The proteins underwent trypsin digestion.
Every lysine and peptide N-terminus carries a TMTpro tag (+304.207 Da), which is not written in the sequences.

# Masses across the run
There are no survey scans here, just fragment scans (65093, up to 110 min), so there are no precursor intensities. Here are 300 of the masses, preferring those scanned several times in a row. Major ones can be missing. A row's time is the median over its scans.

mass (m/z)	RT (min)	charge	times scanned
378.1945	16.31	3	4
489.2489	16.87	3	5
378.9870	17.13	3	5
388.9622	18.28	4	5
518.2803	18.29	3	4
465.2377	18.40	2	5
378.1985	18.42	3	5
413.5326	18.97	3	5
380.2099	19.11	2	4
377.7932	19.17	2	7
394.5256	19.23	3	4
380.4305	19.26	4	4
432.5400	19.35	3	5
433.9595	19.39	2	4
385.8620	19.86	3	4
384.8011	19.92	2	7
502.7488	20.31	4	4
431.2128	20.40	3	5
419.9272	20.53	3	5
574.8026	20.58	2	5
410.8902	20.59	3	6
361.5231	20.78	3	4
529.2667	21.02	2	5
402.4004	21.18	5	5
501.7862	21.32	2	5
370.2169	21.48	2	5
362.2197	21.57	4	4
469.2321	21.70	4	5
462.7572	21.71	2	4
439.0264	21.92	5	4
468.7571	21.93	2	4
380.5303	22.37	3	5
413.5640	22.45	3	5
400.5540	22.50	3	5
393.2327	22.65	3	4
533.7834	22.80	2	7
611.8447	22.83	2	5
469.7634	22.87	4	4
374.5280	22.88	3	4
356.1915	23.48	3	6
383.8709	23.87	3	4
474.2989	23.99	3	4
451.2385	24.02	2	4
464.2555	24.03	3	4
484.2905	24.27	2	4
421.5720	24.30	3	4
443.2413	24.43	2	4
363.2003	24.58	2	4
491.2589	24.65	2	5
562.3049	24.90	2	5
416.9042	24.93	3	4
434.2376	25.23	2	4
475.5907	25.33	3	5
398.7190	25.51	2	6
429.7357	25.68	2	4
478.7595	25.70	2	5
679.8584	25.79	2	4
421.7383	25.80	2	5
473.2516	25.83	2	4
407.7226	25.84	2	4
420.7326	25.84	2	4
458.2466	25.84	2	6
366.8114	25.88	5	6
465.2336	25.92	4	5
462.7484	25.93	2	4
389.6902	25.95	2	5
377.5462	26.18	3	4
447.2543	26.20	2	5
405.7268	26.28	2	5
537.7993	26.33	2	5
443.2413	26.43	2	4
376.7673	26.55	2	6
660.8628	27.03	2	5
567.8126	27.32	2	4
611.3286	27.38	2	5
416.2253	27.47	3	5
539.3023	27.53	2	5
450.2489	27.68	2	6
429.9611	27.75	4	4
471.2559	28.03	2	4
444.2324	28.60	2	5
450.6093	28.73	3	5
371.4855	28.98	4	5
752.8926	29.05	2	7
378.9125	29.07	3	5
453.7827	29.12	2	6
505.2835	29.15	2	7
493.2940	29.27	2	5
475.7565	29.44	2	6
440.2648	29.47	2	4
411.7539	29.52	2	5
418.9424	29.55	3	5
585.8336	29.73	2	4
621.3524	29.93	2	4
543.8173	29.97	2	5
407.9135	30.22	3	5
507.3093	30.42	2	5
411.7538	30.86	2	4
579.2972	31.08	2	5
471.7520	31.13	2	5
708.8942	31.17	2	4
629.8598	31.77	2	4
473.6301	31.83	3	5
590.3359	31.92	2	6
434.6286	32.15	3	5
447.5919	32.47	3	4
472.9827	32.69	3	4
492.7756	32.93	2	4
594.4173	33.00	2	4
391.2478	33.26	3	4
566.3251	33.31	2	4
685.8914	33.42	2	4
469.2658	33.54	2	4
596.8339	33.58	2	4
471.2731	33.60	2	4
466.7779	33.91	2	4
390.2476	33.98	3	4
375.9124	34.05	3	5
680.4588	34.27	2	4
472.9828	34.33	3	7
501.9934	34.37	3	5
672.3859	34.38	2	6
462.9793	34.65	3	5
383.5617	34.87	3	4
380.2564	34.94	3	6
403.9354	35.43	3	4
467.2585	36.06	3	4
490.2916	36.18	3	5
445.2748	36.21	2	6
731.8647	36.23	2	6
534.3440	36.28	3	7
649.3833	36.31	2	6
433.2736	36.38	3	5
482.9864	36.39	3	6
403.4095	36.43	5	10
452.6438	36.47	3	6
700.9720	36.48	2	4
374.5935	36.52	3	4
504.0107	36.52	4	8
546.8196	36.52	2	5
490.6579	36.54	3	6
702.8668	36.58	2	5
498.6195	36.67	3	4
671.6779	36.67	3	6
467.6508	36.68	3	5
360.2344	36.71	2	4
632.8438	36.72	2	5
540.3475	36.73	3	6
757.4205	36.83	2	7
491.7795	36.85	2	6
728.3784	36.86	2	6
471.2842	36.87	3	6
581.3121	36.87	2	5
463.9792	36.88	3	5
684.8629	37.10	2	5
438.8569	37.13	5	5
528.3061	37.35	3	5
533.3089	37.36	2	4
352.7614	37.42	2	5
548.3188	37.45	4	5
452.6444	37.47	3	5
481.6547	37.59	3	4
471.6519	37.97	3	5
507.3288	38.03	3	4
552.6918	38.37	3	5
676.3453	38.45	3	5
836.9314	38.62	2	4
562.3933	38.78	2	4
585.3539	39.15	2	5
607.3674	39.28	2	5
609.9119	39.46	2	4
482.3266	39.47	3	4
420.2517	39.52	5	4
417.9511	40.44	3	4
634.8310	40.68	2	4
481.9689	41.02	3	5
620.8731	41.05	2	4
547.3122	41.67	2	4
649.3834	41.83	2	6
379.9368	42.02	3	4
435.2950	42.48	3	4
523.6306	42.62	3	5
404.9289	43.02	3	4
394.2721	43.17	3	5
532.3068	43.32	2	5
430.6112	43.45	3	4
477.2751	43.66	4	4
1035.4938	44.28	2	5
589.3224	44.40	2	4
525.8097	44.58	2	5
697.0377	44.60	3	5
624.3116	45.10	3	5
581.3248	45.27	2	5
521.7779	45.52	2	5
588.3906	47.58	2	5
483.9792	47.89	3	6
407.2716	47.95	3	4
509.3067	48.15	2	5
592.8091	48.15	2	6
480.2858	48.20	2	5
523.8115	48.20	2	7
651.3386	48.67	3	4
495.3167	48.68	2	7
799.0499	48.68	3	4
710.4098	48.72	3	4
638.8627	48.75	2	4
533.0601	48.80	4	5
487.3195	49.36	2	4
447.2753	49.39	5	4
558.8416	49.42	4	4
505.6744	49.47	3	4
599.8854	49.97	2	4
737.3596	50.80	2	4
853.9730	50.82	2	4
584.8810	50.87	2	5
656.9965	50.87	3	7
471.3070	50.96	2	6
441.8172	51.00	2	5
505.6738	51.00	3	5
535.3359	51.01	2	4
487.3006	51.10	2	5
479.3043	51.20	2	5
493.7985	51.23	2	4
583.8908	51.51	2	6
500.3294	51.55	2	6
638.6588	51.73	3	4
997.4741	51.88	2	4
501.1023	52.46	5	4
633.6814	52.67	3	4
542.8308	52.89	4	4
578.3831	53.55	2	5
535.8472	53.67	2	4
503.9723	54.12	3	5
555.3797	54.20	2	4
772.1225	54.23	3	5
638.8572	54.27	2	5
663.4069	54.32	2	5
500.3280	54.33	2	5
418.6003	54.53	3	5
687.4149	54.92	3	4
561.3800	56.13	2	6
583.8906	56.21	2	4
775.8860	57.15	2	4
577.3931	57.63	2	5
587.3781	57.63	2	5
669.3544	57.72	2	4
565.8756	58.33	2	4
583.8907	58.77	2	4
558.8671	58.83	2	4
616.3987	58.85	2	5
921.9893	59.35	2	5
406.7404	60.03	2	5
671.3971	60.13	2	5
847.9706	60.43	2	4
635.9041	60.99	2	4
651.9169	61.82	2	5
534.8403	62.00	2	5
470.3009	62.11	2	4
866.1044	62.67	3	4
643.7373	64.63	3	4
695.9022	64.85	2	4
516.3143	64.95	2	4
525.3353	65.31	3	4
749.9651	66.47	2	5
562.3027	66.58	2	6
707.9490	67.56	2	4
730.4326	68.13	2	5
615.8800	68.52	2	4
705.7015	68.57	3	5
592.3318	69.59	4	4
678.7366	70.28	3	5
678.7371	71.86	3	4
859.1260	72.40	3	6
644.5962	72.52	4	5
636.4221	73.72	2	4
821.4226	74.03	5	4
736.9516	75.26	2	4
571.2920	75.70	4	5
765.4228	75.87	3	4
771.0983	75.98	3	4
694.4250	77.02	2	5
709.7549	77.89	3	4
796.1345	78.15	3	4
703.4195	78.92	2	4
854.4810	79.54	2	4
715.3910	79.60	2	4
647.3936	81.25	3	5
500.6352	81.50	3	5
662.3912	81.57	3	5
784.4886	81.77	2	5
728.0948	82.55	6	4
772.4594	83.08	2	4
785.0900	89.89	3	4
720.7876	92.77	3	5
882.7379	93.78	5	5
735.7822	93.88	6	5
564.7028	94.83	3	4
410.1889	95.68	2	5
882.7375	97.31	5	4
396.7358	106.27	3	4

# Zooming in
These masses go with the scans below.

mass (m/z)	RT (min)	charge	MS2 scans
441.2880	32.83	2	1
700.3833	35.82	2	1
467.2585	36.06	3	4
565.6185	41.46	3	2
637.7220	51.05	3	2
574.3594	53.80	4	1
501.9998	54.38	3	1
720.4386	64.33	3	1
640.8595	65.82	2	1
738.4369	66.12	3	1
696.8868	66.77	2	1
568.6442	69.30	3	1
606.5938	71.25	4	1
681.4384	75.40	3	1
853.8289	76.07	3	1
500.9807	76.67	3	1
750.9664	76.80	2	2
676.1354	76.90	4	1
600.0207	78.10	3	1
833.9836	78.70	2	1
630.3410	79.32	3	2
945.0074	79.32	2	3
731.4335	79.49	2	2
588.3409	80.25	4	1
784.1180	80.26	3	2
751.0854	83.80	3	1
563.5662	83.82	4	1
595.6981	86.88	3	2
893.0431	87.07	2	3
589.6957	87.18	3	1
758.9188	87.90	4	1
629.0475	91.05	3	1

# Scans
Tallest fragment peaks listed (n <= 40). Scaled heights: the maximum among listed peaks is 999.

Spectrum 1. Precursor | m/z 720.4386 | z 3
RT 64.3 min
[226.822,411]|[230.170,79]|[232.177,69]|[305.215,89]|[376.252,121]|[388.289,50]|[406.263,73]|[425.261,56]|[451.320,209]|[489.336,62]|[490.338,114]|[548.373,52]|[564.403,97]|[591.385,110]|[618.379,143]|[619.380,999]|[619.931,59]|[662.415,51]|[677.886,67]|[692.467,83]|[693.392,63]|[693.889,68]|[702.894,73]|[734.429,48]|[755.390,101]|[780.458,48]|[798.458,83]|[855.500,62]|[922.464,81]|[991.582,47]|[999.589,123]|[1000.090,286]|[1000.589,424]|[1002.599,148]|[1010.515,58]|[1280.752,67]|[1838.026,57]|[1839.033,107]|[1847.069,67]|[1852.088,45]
Ranking:
1. TMGVNDKLQIK, high, 99%
Ions assigned:
m/z 451.320: y_1
m/z 564.403: y_2
m/z 692.467: y_3
m/z 406.263: b_1
m/z 693.392: b_4
m/z 922.464: b_6
m/z 677.886: b_7++
m/z 734.429: b_8++
m/z 798.458: b_9++
m/z 305.215: whole tag

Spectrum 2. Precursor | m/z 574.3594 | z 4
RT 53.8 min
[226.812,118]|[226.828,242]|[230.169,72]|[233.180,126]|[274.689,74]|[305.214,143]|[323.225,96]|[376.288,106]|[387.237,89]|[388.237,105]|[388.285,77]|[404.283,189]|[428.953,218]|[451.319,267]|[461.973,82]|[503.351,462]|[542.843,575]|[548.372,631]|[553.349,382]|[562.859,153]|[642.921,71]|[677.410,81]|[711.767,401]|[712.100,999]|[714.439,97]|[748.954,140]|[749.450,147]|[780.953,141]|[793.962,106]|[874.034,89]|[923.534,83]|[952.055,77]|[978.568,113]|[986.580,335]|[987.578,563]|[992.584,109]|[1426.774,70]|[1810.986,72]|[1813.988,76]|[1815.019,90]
Ranking:
1. KKDVFSEPK, fairly high, 95%
Ions assigned:
m/z 451.319: y_1
m/z 548.372: y_2
m/z 274.689: y_2++
m/z 677.410: y_3
m/z 642.921: b_3++
m/z 428.953: b_3+++
m/z 461.973: b_4+++
m/z 874.034: b_7++
m/z 992.584: y_6-H2O
m/z 305.214: whole tag

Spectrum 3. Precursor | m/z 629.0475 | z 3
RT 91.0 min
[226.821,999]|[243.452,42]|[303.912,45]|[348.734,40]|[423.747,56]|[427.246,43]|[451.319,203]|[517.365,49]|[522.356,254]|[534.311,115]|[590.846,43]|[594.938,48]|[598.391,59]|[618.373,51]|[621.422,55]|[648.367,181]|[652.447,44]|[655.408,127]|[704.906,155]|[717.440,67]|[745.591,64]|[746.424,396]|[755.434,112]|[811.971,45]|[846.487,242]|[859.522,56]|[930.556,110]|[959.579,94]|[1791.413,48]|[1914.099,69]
Ranking:
1. VLAEELLSAGFK, high, 99%
Ions assigned:
m/z 451.319: y_1
m/z 598.391: y_2
m/z 655.408: y_3
m/z 517.365: b_2
m/z 717.440: b_4
m/z 846.487: b_5
m/z 959.579: b_6
Likely interfering peptide: VVDQLAHIDLTLAQAVAK (4+, m/z 629.13): y_2 522.356, b_3 618.373, y_3 621.422, b_5 859.522, b_6 930.556

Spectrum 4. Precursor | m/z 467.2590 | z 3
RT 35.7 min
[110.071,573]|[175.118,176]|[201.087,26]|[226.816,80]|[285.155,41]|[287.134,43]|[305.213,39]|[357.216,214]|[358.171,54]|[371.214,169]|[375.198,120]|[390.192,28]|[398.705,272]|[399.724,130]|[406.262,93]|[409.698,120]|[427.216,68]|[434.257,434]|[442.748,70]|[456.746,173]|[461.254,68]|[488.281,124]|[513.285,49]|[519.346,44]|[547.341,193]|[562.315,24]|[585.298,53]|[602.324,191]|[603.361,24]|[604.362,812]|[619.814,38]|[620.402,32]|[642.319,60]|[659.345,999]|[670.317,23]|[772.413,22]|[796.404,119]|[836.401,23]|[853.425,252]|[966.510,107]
Ranking:
1. EIGHGNLAER, high, 99%
Ions assigned:
m/z 175.118: y_1
m/z 375.198: y_3
m/z 488.281: y_4
m/z 602.324: y_5
m/z 659.345: y_6
m/z 796.404: y_7
m/z 398.705: y_7++
m/z 853.425: y_8
m/z 427.216: y_8++
m/z 966.510: y_9
m/z 434.257: b_1
m/z 547.341: b_2
m/z 604.362: b_3
m/z 371.214: b_4++
m/z 399.724: b_5++
m/z 456.746: b_6++
m/z 513.285: b_7++
m/z 287.134: y_2-NH3
m/z 358.171: y_3-NH3
m/z 585.298: y_5-NH3
m/z 642.319: y_6-NH3
m/z 390.192: y_7-NH3++
m/z 836.401: y_8-NH3
m/z 406.262: a_1
m/z 519.346: a_2
m/z 461.254: p-H2O+++
m/z 201.087: int(AE)
m/z 285.155: int(GNL)
m/z 110.071: imm. H
m/z 305.213: whole tag

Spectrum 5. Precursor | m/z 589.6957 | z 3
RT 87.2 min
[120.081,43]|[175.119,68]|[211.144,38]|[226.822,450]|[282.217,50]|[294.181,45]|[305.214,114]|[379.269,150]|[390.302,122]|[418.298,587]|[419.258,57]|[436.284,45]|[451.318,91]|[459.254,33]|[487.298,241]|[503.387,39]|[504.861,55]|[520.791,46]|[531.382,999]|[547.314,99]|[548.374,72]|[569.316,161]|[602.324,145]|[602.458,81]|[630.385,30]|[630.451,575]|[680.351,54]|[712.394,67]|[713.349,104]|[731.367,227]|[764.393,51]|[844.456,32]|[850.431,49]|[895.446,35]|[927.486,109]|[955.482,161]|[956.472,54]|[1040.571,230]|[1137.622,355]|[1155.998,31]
Ranking:
1. ILVPLT[Dehydrated]IEDAQIR, fairly high, 90%
Ions assigned:
m/z 175.119: y_1
m/z 487.298: y_4
m/z 602.324: y_5
m/z 731.367: y_6
m/z 844.456: y_7
m/z 927.486: y_8
m/z 1040.571: y_9
m/z 520.791: y_9++
m/z 1137.622: y_10
m/z 569.316: y_10++
m/z 418.298: b_1
m/z 531.382: b_2
m/z 630.451: b_3
m/z 390.302: a_1
m/z 503.387: a_2
m/z 602.458: a_3
m/z 211.144: int(PL)
m/z 294.181: int(PLT[Dehydrated])
m/z 305.214: whole tag

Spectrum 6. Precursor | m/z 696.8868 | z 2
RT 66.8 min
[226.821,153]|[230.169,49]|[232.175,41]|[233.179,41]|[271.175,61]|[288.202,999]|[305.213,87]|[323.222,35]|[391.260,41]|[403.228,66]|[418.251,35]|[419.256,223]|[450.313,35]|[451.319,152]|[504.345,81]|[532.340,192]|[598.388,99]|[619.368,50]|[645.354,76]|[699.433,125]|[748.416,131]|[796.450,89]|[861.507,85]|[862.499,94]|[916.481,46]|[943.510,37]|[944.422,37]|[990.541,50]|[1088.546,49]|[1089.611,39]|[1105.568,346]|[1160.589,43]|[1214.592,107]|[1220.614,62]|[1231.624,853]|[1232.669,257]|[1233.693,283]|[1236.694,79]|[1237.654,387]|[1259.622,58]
Ranking:
1. NLSELEDIR, high, 99%
Ions assigned:
m/z 288.202: y_2
m/z 403.228: y_3
m/z 645.354: y_5
m/z 419.256: b_1
m/z 532.340: b_2
m/z 619.368: b_3
m/z 748.416: b_4
m/z 861.507: b_5
m/z 990.541: b_6
m/z 1105.568: b_7
m/z 271.175: y_2-NH3
m/z 1088.546: b_7-NH3
m/z 391.260: a_1
m/z 504.345: a_2
m/z 305.213: whole tag

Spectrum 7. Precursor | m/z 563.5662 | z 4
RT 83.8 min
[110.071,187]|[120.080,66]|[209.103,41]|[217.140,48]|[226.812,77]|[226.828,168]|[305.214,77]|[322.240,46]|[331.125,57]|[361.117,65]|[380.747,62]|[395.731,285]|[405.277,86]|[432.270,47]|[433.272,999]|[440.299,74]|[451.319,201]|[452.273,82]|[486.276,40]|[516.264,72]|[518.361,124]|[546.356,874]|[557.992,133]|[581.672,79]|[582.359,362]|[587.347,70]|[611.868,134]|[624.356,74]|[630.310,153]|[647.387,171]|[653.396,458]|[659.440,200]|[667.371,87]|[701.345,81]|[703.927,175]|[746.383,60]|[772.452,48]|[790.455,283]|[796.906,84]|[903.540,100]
Ranking:
1. QLLTDNMDILHAMK, high, 99%
Ions assigned:
m/z 451.319: y_1
m/z 582.359: y_2
m/z 653.396: y_3
m/z 790.455: y_4
m/z 395.731: y_4++
m/z 903.540: y_5
m/z 452.273: y_5++
m/z 746.383: y_10++
m/z 796.906: y_11++
m/z 433.272: b_1
m/z 546.356: b_2
m/z 659.440: b_3
m/z 405.277: a_1
m/z 518.361: a_2
m/z 209.103: int(HA)
m/z 331.125: int(TDN)
m/z 361.117: int(DNM)
m/z 110.071: imm. H
m/z 305.214: whole tag

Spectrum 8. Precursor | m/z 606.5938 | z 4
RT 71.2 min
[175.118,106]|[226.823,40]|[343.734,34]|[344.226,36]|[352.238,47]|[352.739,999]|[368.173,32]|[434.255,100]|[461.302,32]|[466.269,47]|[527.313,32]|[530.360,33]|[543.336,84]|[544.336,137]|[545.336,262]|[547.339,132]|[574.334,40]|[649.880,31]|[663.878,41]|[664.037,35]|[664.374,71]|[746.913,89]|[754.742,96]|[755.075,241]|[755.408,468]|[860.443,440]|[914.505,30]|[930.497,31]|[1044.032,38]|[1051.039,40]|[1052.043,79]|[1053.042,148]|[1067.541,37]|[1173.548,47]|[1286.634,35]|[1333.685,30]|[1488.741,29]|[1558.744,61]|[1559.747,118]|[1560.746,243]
Ranking:
1. EIPMRPGQLFMDPKR, fairly high, 90%
Ions assigned:
m/z 175.118: y_1
m/z 352.739: y_3++
m/z 746.913: y_10++
m/z 664.037: y_14+++
m/z 434.255: b_1
m/z 547.339: b_2
m/z 466.269: b_5++
m/z 663.878: b_9++
m/z 860.443: b_12++
m/z 344.226: y_3-NH3++
m/z 930.497: y_13-NH3++
m/z 914.505: b_5-NH3
m/z 530.360: int(PK)
m/z 664.374: y_14+++ iso1

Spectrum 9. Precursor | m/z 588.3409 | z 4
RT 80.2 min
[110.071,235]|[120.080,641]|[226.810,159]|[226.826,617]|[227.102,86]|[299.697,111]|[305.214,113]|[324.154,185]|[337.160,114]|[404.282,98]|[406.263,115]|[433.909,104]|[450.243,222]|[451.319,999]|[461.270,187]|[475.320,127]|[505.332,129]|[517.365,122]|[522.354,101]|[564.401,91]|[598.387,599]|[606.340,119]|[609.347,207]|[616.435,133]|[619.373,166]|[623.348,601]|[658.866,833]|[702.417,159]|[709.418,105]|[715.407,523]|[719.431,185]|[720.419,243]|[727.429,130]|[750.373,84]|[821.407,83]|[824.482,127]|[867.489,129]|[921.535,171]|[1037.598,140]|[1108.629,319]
Ranking:
1. TVNTFLGAHALPPEFK, high, 99%
Ions assigned:
m/z 451.319: y_1
m/z 598.387: y_2
m/z 299.697: y_2++
m/z 727.429: y_3
m/z 824.482: y_4
m/z 921.535: y_5
m/z 461.270: y_5++
m/z 406.263: b_1
m/z 505.332: b_2
m/z 619.373: b_3
m/z 720.419: b_4
m/z 867.489: b_5
m/z 1037.598: b_7
m/z 1108.629: b_8
m/z 623.348: b_9++
m/z 658.866: b_10++
m/z 715.407: b_11++
m/z 709.418: y_3-H2O
m/z 227.102: int(PE)
m/z 324.154: int(PPE)
m/z 337.160: int(GAHA)
m/z 110.071: imm. H
m/z 120.080: imm. F
m/z 305.214: whole tag

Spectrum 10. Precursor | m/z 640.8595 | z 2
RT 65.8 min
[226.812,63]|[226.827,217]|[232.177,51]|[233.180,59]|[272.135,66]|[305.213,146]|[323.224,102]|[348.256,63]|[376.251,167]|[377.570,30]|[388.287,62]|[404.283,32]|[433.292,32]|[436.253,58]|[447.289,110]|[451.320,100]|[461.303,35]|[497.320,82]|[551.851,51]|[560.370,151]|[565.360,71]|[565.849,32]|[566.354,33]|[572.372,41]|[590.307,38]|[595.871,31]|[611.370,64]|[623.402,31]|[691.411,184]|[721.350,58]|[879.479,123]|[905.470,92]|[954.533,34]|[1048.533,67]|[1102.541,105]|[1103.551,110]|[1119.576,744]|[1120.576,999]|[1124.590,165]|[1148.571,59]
Ranking:
1. AALMMGINR, high, 99%
Ions assigned:
m/z 590.307: y_5
m/z 721.350: y_6
m/z 905.470: y_8
m/z 376.251: b_1
m/z 447.289: b_2
m/z 560.370: b_3
m/z 691.411: b_4
m/z 879.479: b_6
m/z 272.135: y_2-NH3
m/z 348.256: a_1
m/z 305.213: whole tag

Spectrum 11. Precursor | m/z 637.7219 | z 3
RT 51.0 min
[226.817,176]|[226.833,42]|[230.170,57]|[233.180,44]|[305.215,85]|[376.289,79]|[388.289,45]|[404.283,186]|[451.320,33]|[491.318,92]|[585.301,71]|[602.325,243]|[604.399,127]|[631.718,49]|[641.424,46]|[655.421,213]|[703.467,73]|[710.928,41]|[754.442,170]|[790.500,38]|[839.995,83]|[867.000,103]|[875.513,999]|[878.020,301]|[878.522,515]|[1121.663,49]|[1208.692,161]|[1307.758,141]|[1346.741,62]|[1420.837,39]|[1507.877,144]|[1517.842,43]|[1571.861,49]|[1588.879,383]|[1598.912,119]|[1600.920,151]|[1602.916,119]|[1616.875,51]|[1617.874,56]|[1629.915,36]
Ranking:
1. VSIVSSKPQTTR, high, 99%
Ions assigned:
m/z 602.325: y_5
m/z 1121.663: y_7
m/z 1208.692: y_8
m/z 1307.758: y_9
m/z 1420.837: y_10
m/z 710.928: y_10++
m/z 1507.877: y_11
m/z 754.442: y_11++
m/z 404.283: b_1
m/z 491.318: b_2
m/z 604.399: b_3
m/z 703.467: b_4
m/z 790.500: b_5
m/z 655.421: b_7++
m/z 585.301: y_5-NH3
m/z 376.289: a_1
m/z 631.718: p-H2O+++
m/z 305.215: whole tag

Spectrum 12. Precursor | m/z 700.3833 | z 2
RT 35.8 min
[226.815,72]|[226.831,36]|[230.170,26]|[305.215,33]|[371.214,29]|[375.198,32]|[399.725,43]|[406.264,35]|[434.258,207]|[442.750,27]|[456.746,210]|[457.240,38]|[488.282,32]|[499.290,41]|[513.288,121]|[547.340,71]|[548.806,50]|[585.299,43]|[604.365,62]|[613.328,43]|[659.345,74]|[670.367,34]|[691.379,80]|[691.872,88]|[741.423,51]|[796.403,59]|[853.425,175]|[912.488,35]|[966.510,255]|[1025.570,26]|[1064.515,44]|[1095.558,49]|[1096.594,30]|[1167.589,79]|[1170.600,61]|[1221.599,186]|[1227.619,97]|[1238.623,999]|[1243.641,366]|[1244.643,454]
The same neutral mass as scan 4, in a different charge state and at about the same time. Recurring here: that scan's b_6++, b_7++, y_3, y_4, y_6, y_7, y_8 and y_9.
Ranking:
1. EIGHGNLAER, high, 99%
Ions assigned:
m/z 375.198: y_3
m/z 488.282: y_4
m/z 659.345: y_6
m/z 796.403: y_7
m/z 853.425: y_8
m/z 966.510: y_9
m/z 434.258: b_1
m/z 547.340: b_2
m/z 604.365: b_3
m/z 741.423: b_4
m/z 399.725: b_5++
m/z 912.488: b_6
m/z 456.746: b_6++
m/z 1025.570: b_7
m/z 513.288: b_7++
m/z 548.806: b_8++
m/z 613.328: b_9++
m/z 585.299: y_5-NH3
m/z 406.264: a_1
m/z 691.379: p-H2O++
m/z 691.872: p-NH3++
m/z 305.215: whole tag

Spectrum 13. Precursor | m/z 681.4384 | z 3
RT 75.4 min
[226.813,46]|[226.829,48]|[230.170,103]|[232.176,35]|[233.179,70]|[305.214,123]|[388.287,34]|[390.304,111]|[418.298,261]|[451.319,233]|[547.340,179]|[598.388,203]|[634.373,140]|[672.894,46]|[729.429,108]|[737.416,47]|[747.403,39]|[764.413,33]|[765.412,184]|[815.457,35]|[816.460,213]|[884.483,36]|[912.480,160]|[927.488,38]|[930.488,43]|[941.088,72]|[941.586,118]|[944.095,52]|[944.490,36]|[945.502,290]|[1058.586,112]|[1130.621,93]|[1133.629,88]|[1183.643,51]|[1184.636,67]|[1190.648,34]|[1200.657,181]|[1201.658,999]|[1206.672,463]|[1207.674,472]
Ranking:
1. GLITIKDIEK, low, 55%
Ions assigned:
m/z 451.319: y_1
m/z 305.214: whole tag

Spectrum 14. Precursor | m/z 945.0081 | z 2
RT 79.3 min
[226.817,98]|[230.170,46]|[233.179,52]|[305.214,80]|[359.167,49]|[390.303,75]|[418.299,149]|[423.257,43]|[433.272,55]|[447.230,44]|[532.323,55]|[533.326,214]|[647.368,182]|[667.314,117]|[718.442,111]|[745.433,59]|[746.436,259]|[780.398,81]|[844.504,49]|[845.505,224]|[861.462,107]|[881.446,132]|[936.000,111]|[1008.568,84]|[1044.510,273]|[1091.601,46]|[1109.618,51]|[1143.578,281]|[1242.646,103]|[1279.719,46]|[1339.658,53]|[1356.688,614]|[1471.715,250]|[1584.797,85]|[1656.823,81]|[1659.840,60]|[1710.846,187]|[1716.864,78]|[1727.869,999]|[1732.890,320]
Ranking:
1. LDNVVYTLGYANSR, high, 99%
Ions assigned:
m/z 447.230: y_4
m/z 667.314: y_6
m/z 780.398: y_7
m/z 881.446: y_8
m/z 1044.510: y_9
m/z 1143.578: y_10
m/z 1242.646: y_11
m/z 1356.688: y_12
m/z 1471.715: y_13
m/z 418.299: b_1
m/z 533.326: b_2
m/z 647.368: b_3
m/z 746.436: b_4
m/z 845.505: b_5
m/z 1008.568: b_6
m/z 1109.618: b_7
m/z 1279.719: b_9
m/z 359.167: y_3-NH3
m/z 1339.658: y_12-NH3
m/z 1091.601: b_7-H2O
m/z 390.303: a_1
m/z 718.442: a_4
m/z 936.000: p-H2O++
m/z 305.214: whole tag

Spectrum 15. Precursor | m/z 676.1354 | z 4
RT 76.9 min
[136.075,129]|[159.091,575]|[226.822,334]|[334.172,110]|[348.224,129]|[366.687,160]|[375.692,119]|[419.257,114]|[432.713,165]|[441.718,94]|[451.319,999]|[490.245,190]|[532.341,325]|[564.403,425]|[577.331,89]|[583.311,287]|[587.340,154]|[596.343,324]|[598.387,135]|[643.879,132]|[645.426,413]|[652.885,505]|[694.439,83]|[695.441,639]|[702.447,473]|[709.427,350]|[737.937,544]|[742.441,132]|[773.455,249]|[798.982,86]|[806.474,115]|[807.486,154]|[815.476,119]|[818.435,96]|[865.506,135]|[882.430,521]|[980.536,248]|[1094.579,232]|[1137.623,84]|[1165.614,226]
Ranking:
1. RQPFVASTLLGATTM[Oxidation]DQLK, fairly high, 90%
Ions assigned:
m/z 451.319: y_1
m/z 564.403: y_2
m/z 807.486: y_4
m/z 596.343: b_8++
m/z 652.885: b_9++
m/z 709.427: b_10++
m/z 737.937: b_11++
m/z 773.455: b_12++
m/z 815.476: b_4-H2O
m/z 587.340: b_8-H2O++
m/z 643.879: b_9-H2O++
m/z 865.506: b_14-H2O++

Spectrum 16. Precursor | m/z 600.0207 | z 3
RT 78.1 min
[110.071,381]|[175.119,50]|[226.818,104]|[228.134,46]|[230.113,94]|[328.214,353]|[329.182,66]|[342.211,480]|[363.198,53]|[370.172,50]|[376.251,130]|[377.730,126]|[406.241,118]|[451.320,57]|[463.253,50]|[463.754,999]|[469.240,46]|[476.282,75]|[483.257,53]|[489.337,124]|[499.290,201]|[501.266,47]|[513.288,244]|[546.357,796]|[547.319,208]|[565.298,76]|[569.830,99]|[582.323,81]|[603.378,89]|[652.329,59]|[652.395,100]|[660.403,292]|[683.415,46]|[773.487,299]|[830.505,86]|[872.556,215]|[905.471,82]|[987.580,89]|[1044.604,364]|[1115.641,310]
Ranking:
1. ALGHAGDVLLAISTR, high, 99%
Ions assigned:
m/z 175.119: y_1
m/z 363.198: y_3
m/z 476.282: y_4
m/z 547.319: y_5
m/z 660.403: y_6
m/z 773.487: y_7
m/z 872.556: y_8
m/z 987.580: y_9
m/z 1044.604: y_10
m/z 1115.641: y_11
m/z 376.251: b_1
m/z 489.337: b_2
m/z 546.357: b_3
m/z 683.415: b_4
m/z 342.211: b_4++
m/z 377.730: b_5++
m/z 406.241: b_6++
m/z 463.754: b_7++
m/z 513.288: b_8++
m/z 569.830: b_9++
m/z 110.071: imm. H

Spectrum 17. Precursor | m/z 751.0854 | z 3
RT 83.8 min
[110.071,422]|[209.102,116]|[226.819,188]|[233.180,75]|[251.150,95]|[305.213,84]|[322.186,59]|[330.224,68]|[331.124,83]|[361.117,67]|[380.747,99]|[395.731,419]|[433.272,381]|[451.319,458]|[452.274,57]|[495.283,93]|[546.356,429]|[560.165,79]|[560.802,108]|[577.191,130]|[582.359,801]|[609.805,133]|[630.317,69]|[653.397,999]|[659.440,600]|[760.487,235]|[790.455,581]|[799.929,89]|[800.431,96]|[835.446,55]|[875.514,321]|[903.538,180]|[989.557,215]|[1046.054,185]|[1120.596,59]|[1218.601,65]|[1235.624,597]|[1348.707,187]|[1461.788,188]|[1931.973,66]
The same neutral mass as scan 7, in a different charge state and at about the same time. Shared peaks include that scan's b_3, y_1, y_2, y_3, y_4, y_4++, y_5 and y_5++.
Ranking:
1. QLLTDNMDILHAMK, high, 99%
Ions assigned:
m/z 451.319: y_1
m/z 582.359: y_2
m/z 653.397: y_3
m/z 790.455: y_4
m/z 395.731: y_4++
m/z 903.538: y_5
m/z 452.274: y_5++
m/z 433.272: b_1
m/z 546.356: b_2
m/z 659.440: b_3
m/z 760.487: b_4
m/z 875.514: b_5
m/z 989.557: b_6
m/z 1120.596: b_7
m/z 1235.624: b_8
m/z 1348.707: b_9
m/z 1461.788: b_10
m/z 799.929: b_11++
m/z 835.446: b_12++
m/z 1218.601: b_8-NH3
m/z 209.102: int(HA)
m/z 251.150: int(LH)
m/z 322.186: int(LHA)
m/z 331.124: int(TDN)
m/z 361.117: int(DNM)
m/z 110.071: imm. H
m/z 305.213: whole tag
m/z 800.431: b_11++ iso1

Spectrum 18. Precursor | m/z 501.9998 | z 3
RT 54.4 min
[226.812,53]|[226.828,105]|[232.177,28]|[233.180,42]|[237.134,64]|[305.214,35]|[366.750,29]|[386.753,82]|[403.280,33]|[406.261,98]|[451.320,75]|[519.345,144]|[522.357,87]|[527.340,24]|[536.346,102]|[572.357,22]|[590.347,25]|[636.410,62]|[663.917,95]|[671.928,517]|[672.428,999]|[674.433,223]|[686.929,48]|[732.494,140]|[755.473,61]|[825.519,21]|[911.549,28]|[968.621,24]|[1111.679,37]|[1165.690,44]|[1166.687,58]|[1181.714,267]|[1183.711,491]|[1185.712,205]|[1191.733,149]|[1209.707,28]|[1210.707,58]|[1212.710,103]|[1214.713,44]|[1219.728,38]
Ranking:
1. TIPRPLAK, high, 99%
Ions assigned:
m/z 451.320: y_1
m/z 522.357: y_2
m/z 732.494: y_4
m/z 366.750: y_4++
m/z 406.261: b_1
m/z 519.345: b_2
m/z 386.753: b_4++
m/z 527.340: b_7++
m/z 968.621: y_6-NH3
m/z 755.473: b_4-NH3
m/z 305.214: whole tag

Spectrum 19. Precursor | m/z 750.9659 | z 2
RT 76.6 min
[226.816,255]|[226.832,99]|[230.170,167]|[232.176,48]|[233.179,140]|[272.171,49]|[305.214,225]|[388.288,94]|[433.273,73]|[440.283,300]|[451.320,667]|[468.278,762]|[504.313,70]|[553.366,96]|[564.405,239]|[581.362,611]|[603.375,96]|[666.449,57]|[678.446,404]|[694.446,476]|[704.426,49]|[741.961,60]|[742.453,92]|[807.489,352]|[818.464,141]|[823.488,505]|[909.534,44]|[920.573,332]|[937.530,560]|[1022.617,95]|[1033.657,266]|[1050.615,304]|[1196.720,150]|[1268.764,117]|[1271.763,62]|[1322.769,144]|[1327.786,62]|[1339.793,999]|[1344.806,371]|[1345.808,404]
Ranking:
1. YLLENIK, high, 99%
Ions assigned:
m/z 451.320: y_1
m/z 564.405: y_2
m/z 678.446: y_3
m/z 807.489: y_4
m/z 920.573: y_5
m/z 1033.657: y_6
m/z 468.278: b_1
m/z 581.362: b_2
m/z 694.446: b_3
m/z 823.488: b_4
m/z 937.530: b_5
m/z 1050.615: b_6
m/z 440.283: a_1
m/z 553.366: a_2
m/z 666.449: a_3
m/z 909.534: a_5
m/z 1022.617: a_6
m/z 741.961: p-H2O++
m/z 742.453: p-NH3++
m/z 305.214: whole tag

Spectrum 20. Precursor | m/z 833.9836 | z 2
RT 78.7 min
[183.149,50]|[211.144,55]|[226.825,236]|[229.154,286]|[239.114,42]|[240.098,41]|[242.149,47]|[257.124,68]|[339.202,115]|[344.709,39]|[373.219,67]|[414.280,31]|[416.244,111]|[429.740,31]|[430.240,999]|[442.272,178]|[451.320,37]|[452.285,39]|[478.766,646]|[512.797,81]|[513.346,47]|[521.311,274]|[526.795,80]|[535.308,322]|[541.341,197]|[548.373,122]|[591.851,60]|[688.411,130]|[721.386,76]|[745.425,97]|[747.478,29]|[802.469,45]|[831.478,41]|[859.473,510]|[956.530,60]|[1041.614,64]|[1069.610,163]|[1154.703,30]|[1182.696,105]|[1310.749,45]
Ranking:
1. HVFGNPLIQQPL, high, 99%
Ions assigned:
m/z 229.154: y_2
m/z 442.272: b_1
m/z 541.341: b_2
m/z 688.411: b_3
m/z 745.425: b_4
m/z 859.473: b_5
m/z 956.530: b_6
m/z 478.766: b_6++
m/z 1069.610: b_7
m/z 535.308: b_7++
m/z 1182.696: b_8
m/z 591.851: b_8++
m/z 1310.749: b_9
m/z 211.144: y_2-H2O
m/z 339.202: y_3-H2O
m/z 526.795: b_7-NH3++
m/z 414.280: a_1
m/z 513.346: a_2
m/z 831.478: a_5
m/z 1041.614: a_7
m/z 1154.703: a_8
m/z 242.149: int(IQ)
m/z 257.124: int(QQ)
m/z 452.285: int(PLIQ)

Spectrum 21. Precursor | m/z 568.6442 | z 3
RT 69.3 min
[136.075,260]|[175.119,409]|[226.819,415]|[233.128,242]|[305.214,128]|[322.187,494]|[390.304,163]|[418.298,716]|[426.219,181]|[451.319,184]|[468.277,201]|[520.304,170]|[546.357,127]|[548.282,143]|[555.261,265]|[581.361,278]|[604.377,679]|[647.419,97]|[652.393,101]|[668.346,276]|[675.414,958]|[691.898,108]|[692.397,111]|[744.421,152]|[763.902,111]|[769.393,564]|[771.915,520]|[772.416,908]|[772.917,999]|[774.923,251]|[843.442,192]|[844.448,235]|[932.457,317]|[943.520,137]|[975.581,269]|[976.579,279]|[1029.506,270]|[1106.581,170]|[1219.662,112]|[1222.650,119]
Ranking:
1. LWAPYTIENHR, high, 99%
Ions assigned:
m/z 175.119: y_1
m/z 426.219: y_3
m/z 555.261: y_4
m/z 668.346: y_5
m/z 769.393: y_6
m/z 932.457: y_7
m/z 1029.506: y_8
m/z 418.298: b_1
m/z 604.377: b_2
m/z 675.414: b_3
m/z 390.304: a_1
m/z 647.419: a_3
m/z 136.075: imm. Y
m/z 305.214: whole tag

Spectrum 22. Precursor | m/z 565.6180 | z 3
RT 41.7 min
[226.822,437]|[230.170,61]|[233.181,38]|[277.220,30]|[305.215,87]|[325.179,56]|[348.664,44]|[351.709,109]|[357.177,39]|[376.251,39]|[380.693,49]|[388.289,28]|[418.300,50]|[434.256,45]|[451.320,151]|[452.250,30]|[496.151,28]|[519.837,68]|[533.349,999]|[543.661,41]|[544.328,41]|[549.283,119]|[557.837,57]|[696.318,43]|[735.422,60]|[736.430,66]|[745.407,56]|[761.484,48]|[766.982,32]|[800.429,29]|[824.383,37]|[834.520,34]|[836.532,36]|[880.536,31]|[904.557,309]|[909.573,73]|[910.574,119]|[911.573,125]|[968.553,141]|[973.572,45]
Ranking:
1. EDM[Oxidation]QAAM[Oxidation]MK, low, 50%
2. EDM[Oxidation]QAAMM[Oxidation]K, low, 40%
The doubt is over which residue is modified.
Ions assigned under the best match:
m/z 451.320: y_1
m/z 800.429: y_4
m/z 434.256: b_1
m/z 549.283: b_2
m/z 696.318: b_3
m/z 824.383: b_4
m/z 736.430: y_4-CH4SO
m/z 305.215: whole tag

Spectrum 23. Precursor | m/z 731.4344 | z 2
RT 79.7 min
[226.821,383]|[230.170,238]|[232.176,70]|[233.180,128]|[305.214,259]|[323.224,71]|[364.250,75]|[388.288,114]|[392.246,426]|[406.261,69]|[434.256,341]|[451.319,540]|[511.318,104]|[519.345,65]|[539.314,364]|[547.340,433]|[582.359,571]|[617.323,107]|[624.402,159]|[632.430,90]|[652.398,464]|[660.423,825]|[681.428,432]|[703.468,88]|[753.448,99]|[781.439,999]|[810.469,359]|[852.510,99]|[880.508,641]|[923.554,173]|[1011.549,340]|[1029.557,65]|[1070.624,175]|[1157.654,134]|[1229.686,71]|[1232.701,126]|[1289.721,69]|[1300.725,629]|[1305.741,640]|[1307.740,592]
Ranking:
1. SFLEVMK, high, 99%
Ions assigned:
m/z 451.319: y_1
m/z 582.359: y_2
m/z 681.428: y_3
m/z 810.469: y_4
m/z 923.554: y_5
m/z 1070.624: y_6
m/z 392.246: b_1
m/z 539.314: b_2
m/z 652.398: b_3
m/z 781.439: b_4
m/z 880.508: b_5
m/z 1011.549: b_6
m/z 364.250: a_1
m/z 511.318: a_2
m/z 624.402: a_3
m/z 753.448: a_4
m/z 852.510: a_5
m/z 305.214: whole tag

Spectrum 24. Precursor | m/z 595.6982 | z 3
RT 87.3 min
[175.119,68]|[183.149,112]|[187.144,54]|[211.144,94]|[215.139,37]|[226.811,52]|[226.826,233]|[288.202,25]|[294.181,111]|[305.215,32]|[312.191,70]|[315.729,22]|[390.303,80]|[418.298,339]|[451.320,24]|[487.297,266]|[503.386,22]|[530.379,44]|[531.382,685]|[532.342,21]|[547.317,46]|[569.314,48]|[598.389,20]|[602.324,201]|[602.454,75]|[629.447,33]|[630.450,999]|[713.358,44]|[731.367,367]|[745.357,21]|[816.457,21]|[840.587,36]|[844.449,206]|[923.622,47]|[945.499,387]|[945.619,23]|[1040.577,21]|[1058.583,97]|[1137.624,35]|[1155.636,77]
Relative to scan 5, the neutral mass is about 18.01 Da heavier. Recurring here: that scan's b_1, b_2, b_3, y_1, y_4, y_5, y_6 and y_7. Shifted by that mass: that scan's y_8 to 945.499, y_9 to 1058.583, y_10 to 1155.636.
Ranking:
1. ILVPLTIEDAQIR, high, 99%
Ions assigned:
m/z 175.119: y_1
m/z 288.202: y_2
m/z 487.297: y_4
m/z 602.324: y_5
m/z 731.367: y_6
m/z 844.449: y_7
m/z 945.499: y_8
m/z 1058.583: y_9
m/z 1155.636: y_10
m/z 418.298: b_1
m/z 531.382: b_2
m/z 630.450: b_3
m/z 840.587: b_5
m/z 713.358: y_6-H2O
m/z 1040.577: y_9-H2O
m/z 1137.624: y_10-H2O
m/z 569.314: y_10-H2O++
m/z 923.622: b_6-H2O
m/z 390.303: a_1
m/z 503.386: a_2
m/z 602.454: a_3
m/z 183.149: int(PL-CO)
m/z 187.144: int(LT-CO)
m/z 211.144: int(PL)
m/z 215.139: int(LT)
m/z 294.181: int(PLT-H2O)
m/z 312.191: int(PLT)
m/z 305.215: whole tag

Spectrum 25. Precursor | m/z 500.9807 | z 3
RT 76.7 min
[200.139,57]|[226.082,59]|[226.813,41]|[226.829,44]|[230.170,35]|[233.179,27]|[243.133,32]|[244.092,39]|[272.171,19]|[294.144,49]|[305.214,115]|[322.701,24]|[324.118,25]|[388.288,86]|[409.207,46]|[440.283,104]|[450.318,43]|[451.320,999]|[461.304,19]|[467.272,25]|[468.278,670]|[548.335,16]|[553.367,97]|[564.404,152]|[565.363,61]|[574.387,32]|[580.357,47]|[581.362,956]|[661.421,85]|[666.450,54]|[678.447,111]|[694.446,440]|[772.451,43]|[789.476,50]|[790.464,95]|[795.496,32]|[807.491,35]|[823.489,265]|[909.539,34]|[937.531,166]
The same neutral mass as scan 19, in a different charge state and at about the same time. Shared peaks include scan 19's b_2, b_3, b_4, b_5, y_1, y_2, y_3 and y_4.
Ranking:
1. YLLENIK, high, 99%
Ions assigned:
m/z 451.320: y_1
m/z 564.404: y_2
m/z 678.447: y_3
m/z 807.491: y_4
m/z 468.278: b_1
m/z 581.362: b_2
m/z 694.446: b_3
m/z 823.489: b_4
m/z 937.531: b_5
m/z 661.421: y_3-NH3
m/z 789.476: y_4-H2O
m/z 790.464: y_4-NH3
m/z 440.283: a_1
m/z 553.367: a_2
m/z 666.450: a_3
m/z 795.496: a_4
m/z 909.539: a_5
m/z 226.082: int(EN-H2O)
m/z 243.133: int(LE)
m/z 244.092: int(EN)
m/z 305.214: whole tag

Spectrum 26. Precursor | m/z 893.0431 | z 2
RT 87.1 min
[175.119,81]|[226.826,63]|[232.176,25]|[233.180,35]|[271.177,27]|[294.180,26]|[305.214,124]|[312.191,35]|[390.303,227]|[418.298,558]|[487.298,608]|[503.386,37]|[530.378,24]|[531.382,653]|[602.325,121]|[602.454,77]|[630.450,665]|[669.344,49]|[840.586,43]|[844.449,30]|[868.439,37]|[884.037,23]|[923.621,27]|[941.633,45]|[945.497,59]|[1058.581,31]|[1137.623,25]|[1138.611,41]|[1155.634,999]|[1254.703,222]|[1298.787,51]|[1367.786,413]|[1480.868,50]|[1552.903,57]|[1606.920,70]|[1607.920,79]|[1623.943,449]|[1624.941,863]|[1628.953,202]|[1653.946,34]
Same neutral mass as scan 24, in a different charge state and at about the same time. The peaks in common include scan 24's b_5, y_1, y_4, y_5, y_7, y_8, y_9 and y_10.
Ranking:
1. ILVPLTIEDAQIR, high, 99%
Ions assigned:
m/z 175.119: y_1
m/z 487.298: y_4
m/z 602.325: y_5
m/z 844.449: y_7
m/z 945.497: y_8
m/z 1058.581: y_9
m/z 1155.634: y_10
m/z 1254.703: y_11
m/z 1367.786: y_12
m/z 418.298: b_1
m/z 531.382: b_2
m/z 630.450: b_3
m/z 840.586: b_5
m/z 941.633: b_6
m/z 1298.787: b_9
m/z 271.177: y_2-NH3
m/z 1137.623: y_10-H2O
m/z 1138.611: y_10-NH3
m/z 923.621: b_6-H2O
m/z 1480.868: b_11-NH3
m/z 390.303: a_1
m/z 503.386: a_2
m/z 602.454: a_3
m/z 884.037: p-H2O++
m/z 294.180: int(PLT-H2O)
m/z 312.191: int(PLT)
m/z 669.344: int(PLTIED)
m/z 305.214: whole tag

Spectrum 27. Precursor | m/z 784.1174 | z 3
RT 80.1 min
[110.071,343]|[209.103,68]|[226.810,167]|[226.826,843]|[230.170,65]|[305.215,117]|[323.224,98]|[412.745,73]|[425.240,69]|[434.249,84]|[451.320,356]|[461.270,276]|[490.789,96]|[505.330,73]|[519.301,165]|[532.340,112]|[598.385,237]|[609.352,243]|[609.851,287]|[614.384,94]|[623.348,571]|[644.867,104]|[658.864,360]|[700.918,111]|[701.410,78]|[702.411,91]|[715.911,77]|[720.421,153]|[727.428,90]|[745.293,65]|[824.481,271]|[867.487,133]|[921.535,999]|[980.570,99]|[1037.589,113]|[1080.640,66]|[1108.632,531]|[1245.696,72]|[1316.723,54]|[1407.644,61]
The same neutral mass as scan 9, in a different charge state and at about the same time. Shared peaks include scan 9's b_9++, b_10++, y_1, y_2, y_3, y_4, y_5 and y_5++.
Ranking:
1. TVNTFLGAHALPPEFK, high, 99%
Ions assigned:
m/z 451.320: y_1
m/z 598.385: y_2
m/z 727.428: y_3
m/z 824.481: y_4
m/z 412.745: y_4++
m/z 921.535: y_5
m/z 461.270: y_5++
m/z 505.330: b_2
m/z 720.421: b_4
m/z 867.487: b_5
m/z 980.570: b_6
m/z 1037.589: b_7
m/z 1108.632: b_8
m/z 1245.696: b_9
m/z 623.348: b_9++
m/z 1316.723: b_10
m/z 658.864: b_10++
m/z 702.411: b_4-H2O
m/z 1080.640: a_8
m/z 209.103: int(AH)
m/z 110.071: imm. H
m/z 305.215: whole tag

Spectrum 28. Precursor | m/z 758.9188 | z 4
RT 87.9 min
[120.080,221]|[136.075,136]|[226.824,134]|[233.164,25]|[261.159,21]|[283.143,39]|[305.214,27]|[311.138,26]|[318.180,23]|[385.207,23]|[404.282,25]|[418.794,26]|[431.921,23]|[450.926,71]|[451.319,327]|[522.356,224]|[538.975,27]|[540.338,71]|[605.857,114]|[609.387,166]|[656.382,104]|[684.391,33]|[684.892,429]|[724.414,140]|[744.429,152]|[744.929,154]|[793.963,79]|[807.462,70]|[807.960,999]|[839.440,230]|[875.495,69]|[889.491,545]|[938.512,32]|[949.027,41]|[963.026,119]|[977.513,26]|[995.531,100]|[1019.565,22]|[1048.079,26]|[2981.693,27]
Ranking:
1. VKNEMTGFVYFLGVDDSAK, high, 99%
Ions assigned:
m/z 451.319: y_1
m/z 522.356: y_2
m/z 609.387: y_3
m/z 724.414: y_4
m/z 839.440: y_5
m/z 938.512: y_6
m/z 995.531: y_7
m/z 404.282: b_1
m/z 418.794: b_2++
m/z 540.338: b_4++
m/z 605.857: b_5++
m/z 656.382: b_6++
m/z 684.892: b_7++
m/z 807.960: b_9++
m/z 889.491: b_10++
m/z 963.026: b_11++
m/z 1019.565: b_12++
m/z 1048.079: b_13++
m/z 233.164: int(FL-CO)
m/z 261.159: int(FL)
m/z 283.143: int(YF-CO)
m/z 311.138: int(YF)
m/z 318.180: int(FLG)
m/z 385.207: int(LGVD)
m/z 120.080: imm. F
m/z 136.075: imm. Y
m/z 305.214: whole tag

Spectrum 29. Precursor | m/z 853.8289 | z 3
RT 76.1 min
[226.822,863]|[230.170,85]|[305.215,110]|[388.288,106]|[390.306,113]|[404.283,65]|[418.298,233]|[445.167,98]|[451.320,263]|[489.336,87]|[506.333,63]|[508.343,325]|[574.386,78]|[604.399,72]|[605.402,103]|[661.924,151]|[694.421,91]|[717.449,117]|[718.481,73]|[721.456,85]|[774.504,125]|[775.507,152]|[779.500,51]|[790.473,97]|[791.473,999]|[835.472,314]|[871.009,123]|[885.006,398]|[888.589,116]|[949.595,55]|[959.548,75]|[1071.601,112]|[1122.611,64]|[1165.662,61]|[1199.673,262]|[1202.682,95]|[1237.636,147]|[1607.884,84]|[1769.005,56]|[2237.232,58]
Ranking:
1. IALDNQYDKVPWGK, high, 99%
Ions assigned:
m/z 451.320: y_1
m/z 508.343: y_2
m/z 694.421: y_3
m/z 791.473: y_4
m/z 661.924: y_6++
m/z 1071.601: y_13++
m/z 418.298: b_1
m/z 489.336: b_2
m/z 717.449: b_4
m/z 959.548: b_6
m/z 1122.611: b_7
m/z 1237.636: b_8
m/z 835.472: b_9++
m/z 1769.005: b_10
m/z 885.006: b_10++
m/z 390.306: a_1
m/z 305.215: whole tag

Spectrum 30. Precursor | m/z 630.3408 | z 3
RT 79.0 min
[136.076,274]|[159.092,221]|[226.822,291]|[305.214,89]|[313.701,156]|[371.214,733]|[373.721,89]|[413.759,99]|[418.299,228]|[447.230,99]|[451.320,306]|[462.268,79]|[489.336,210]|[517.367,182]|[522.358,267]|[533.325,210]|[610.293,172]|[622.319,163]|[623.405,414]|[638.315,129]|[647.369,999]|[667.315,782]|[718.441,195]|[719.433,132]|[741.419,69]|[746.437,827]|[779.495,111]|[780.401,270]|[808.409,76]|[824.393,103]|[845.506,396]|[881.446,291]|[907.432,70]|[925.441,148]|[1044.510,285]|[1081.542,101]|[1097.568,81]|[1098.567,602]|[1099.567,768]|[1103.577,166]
The same neutral mass as scan 14, in a different charge state and at about the same time. Recurring here: that scan's b_3, b_4, b_5, y_4, y_6, y_7, y_8 and y_9.
Ranking:
1. LDNVVYTLGYANSR, high, 99%
Ions assigned:
m/z 447.230: y_4
m/z 610.293: y_5
m/z 667.315: y_6
m/z 780.401: y_7
m/z 881.446: y_8
m/z 1044.510: y_9
m/z 418.299: b_1
m/z 533.325: b_2
m/z 647.369: b_3
m/z 746.437: b_4
m/z 845.506: b_5
m/z 718.441: a_4
m/z 136.076: imm. Y
m/z 305.214: whole tag

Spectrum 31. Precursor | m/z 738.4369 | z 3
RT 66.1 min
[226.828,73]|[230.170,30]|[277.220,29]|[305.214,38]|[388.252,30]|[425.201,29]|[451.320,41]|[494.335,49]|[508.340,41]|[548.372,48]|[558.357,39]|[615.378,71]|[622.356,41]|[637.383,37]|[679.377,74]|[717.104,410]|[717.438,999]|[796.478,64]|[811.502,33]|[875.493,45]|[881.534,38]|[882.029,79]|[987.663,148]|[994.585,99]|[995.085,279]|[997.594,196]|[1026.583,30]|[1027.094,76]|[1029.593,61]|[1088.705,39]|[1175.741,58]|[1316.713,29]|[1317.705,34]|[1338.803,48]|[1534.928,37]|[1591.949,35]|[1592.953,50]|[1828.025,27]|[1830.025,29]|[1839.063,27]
Ranking:
1. M[Oxidation]GLGPVYSTPVALKR, high, 99%
Ions assigned:
m/z 987.663: y_6
m/z 494.335: y_6++
m/z 1088.705: y_7
m/z 1175.741: y_8
m/z 1338.803: y_9
m/z 1534.928: y_11
m/z 1591.949: y_12
m/z 796.478: y_12++
m/z 881.534: y_14++
m/z 622.356: b_3
m/z 679.377: b_4
m/z 875.493: b_6
m/z 558.357: b_3-CH4SO
m/z 615.378: b_4-CH4SO
m/z 811.502: b_6-CH4SO
m/z 717.104: p-CH4SO+++
m/z 305.214: whole tag
m/z 717.438: p-CH4SO+++ iso1
m/z 882.029: y_14++ iso1
m/z 1592.953: y_12 iso1

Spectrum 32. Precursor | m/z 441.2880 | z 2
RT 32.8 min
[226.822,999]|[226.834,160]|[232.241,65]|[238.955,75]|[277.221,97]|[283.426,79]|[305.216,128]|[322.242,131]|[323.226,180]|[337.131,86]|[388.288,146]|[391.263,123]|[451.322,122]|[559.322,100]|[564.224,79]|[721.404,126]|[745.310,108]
Ranking: no confident match

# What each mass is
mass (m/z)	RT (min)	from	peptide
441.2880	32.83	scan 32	no label
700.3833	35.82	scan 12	EIGHGNLAER
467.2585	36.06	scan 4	EIGHGNLAER
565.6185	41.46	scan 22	EDM[Oxidation]QAAM[Oxidation]MK (site uncertain)
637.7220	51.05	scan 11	VSIVSSKPQTTR
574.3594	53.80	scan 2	KKDVFSEPK
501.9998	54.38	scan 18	TIPRPLAK
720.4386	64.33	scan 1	TMGVNDKLQIK
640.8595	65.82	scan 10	AALMMGINR
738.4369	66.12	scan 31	M[Oxidation]GLGPVYSTPVALKR
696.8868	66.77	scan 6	NLSELEDIR
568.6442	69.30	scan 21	LWAPYTIENHR
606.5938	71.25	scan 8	EIPMRPGQLFMDPKR
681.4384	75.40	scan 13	GLITIKDIEK (uncertain)
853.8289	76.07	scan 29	IALDNQYDKVPWGK
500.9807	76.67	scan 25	YLLENIK
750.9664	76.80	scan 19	YLLENIK
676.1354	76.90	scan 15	RQPFVASTLLGATTM[Oxidation]DQLK
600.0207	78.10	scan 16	ALGHAGDVLLAISTR
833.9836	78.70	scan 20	HVFGNPLIQQPL
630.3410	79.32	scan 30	LDNVVYTLGYANSR
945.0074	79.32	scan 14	LDNVVYTLGYANSR
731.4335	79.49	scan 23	SFLEVMK
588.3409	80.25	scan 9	TVNTFLGAHALPPEFK
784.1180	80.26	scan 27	TVNTFLGAHALPPEFK
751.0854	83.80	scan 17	QLLTDNMDILHAMK
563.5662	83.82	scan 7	QLLTDNMDILHAMK
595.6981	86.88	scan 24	ILVPLTIEDAQIR
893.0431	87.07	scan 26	ILVPLTIEDAQIR
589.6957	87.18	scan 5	ILVPLT[Dehydrated]IEDAQIR
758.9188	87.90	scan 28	VKNEMTGFVYFLGVDDSAK
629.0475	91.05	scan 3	VLAEELLSAGFK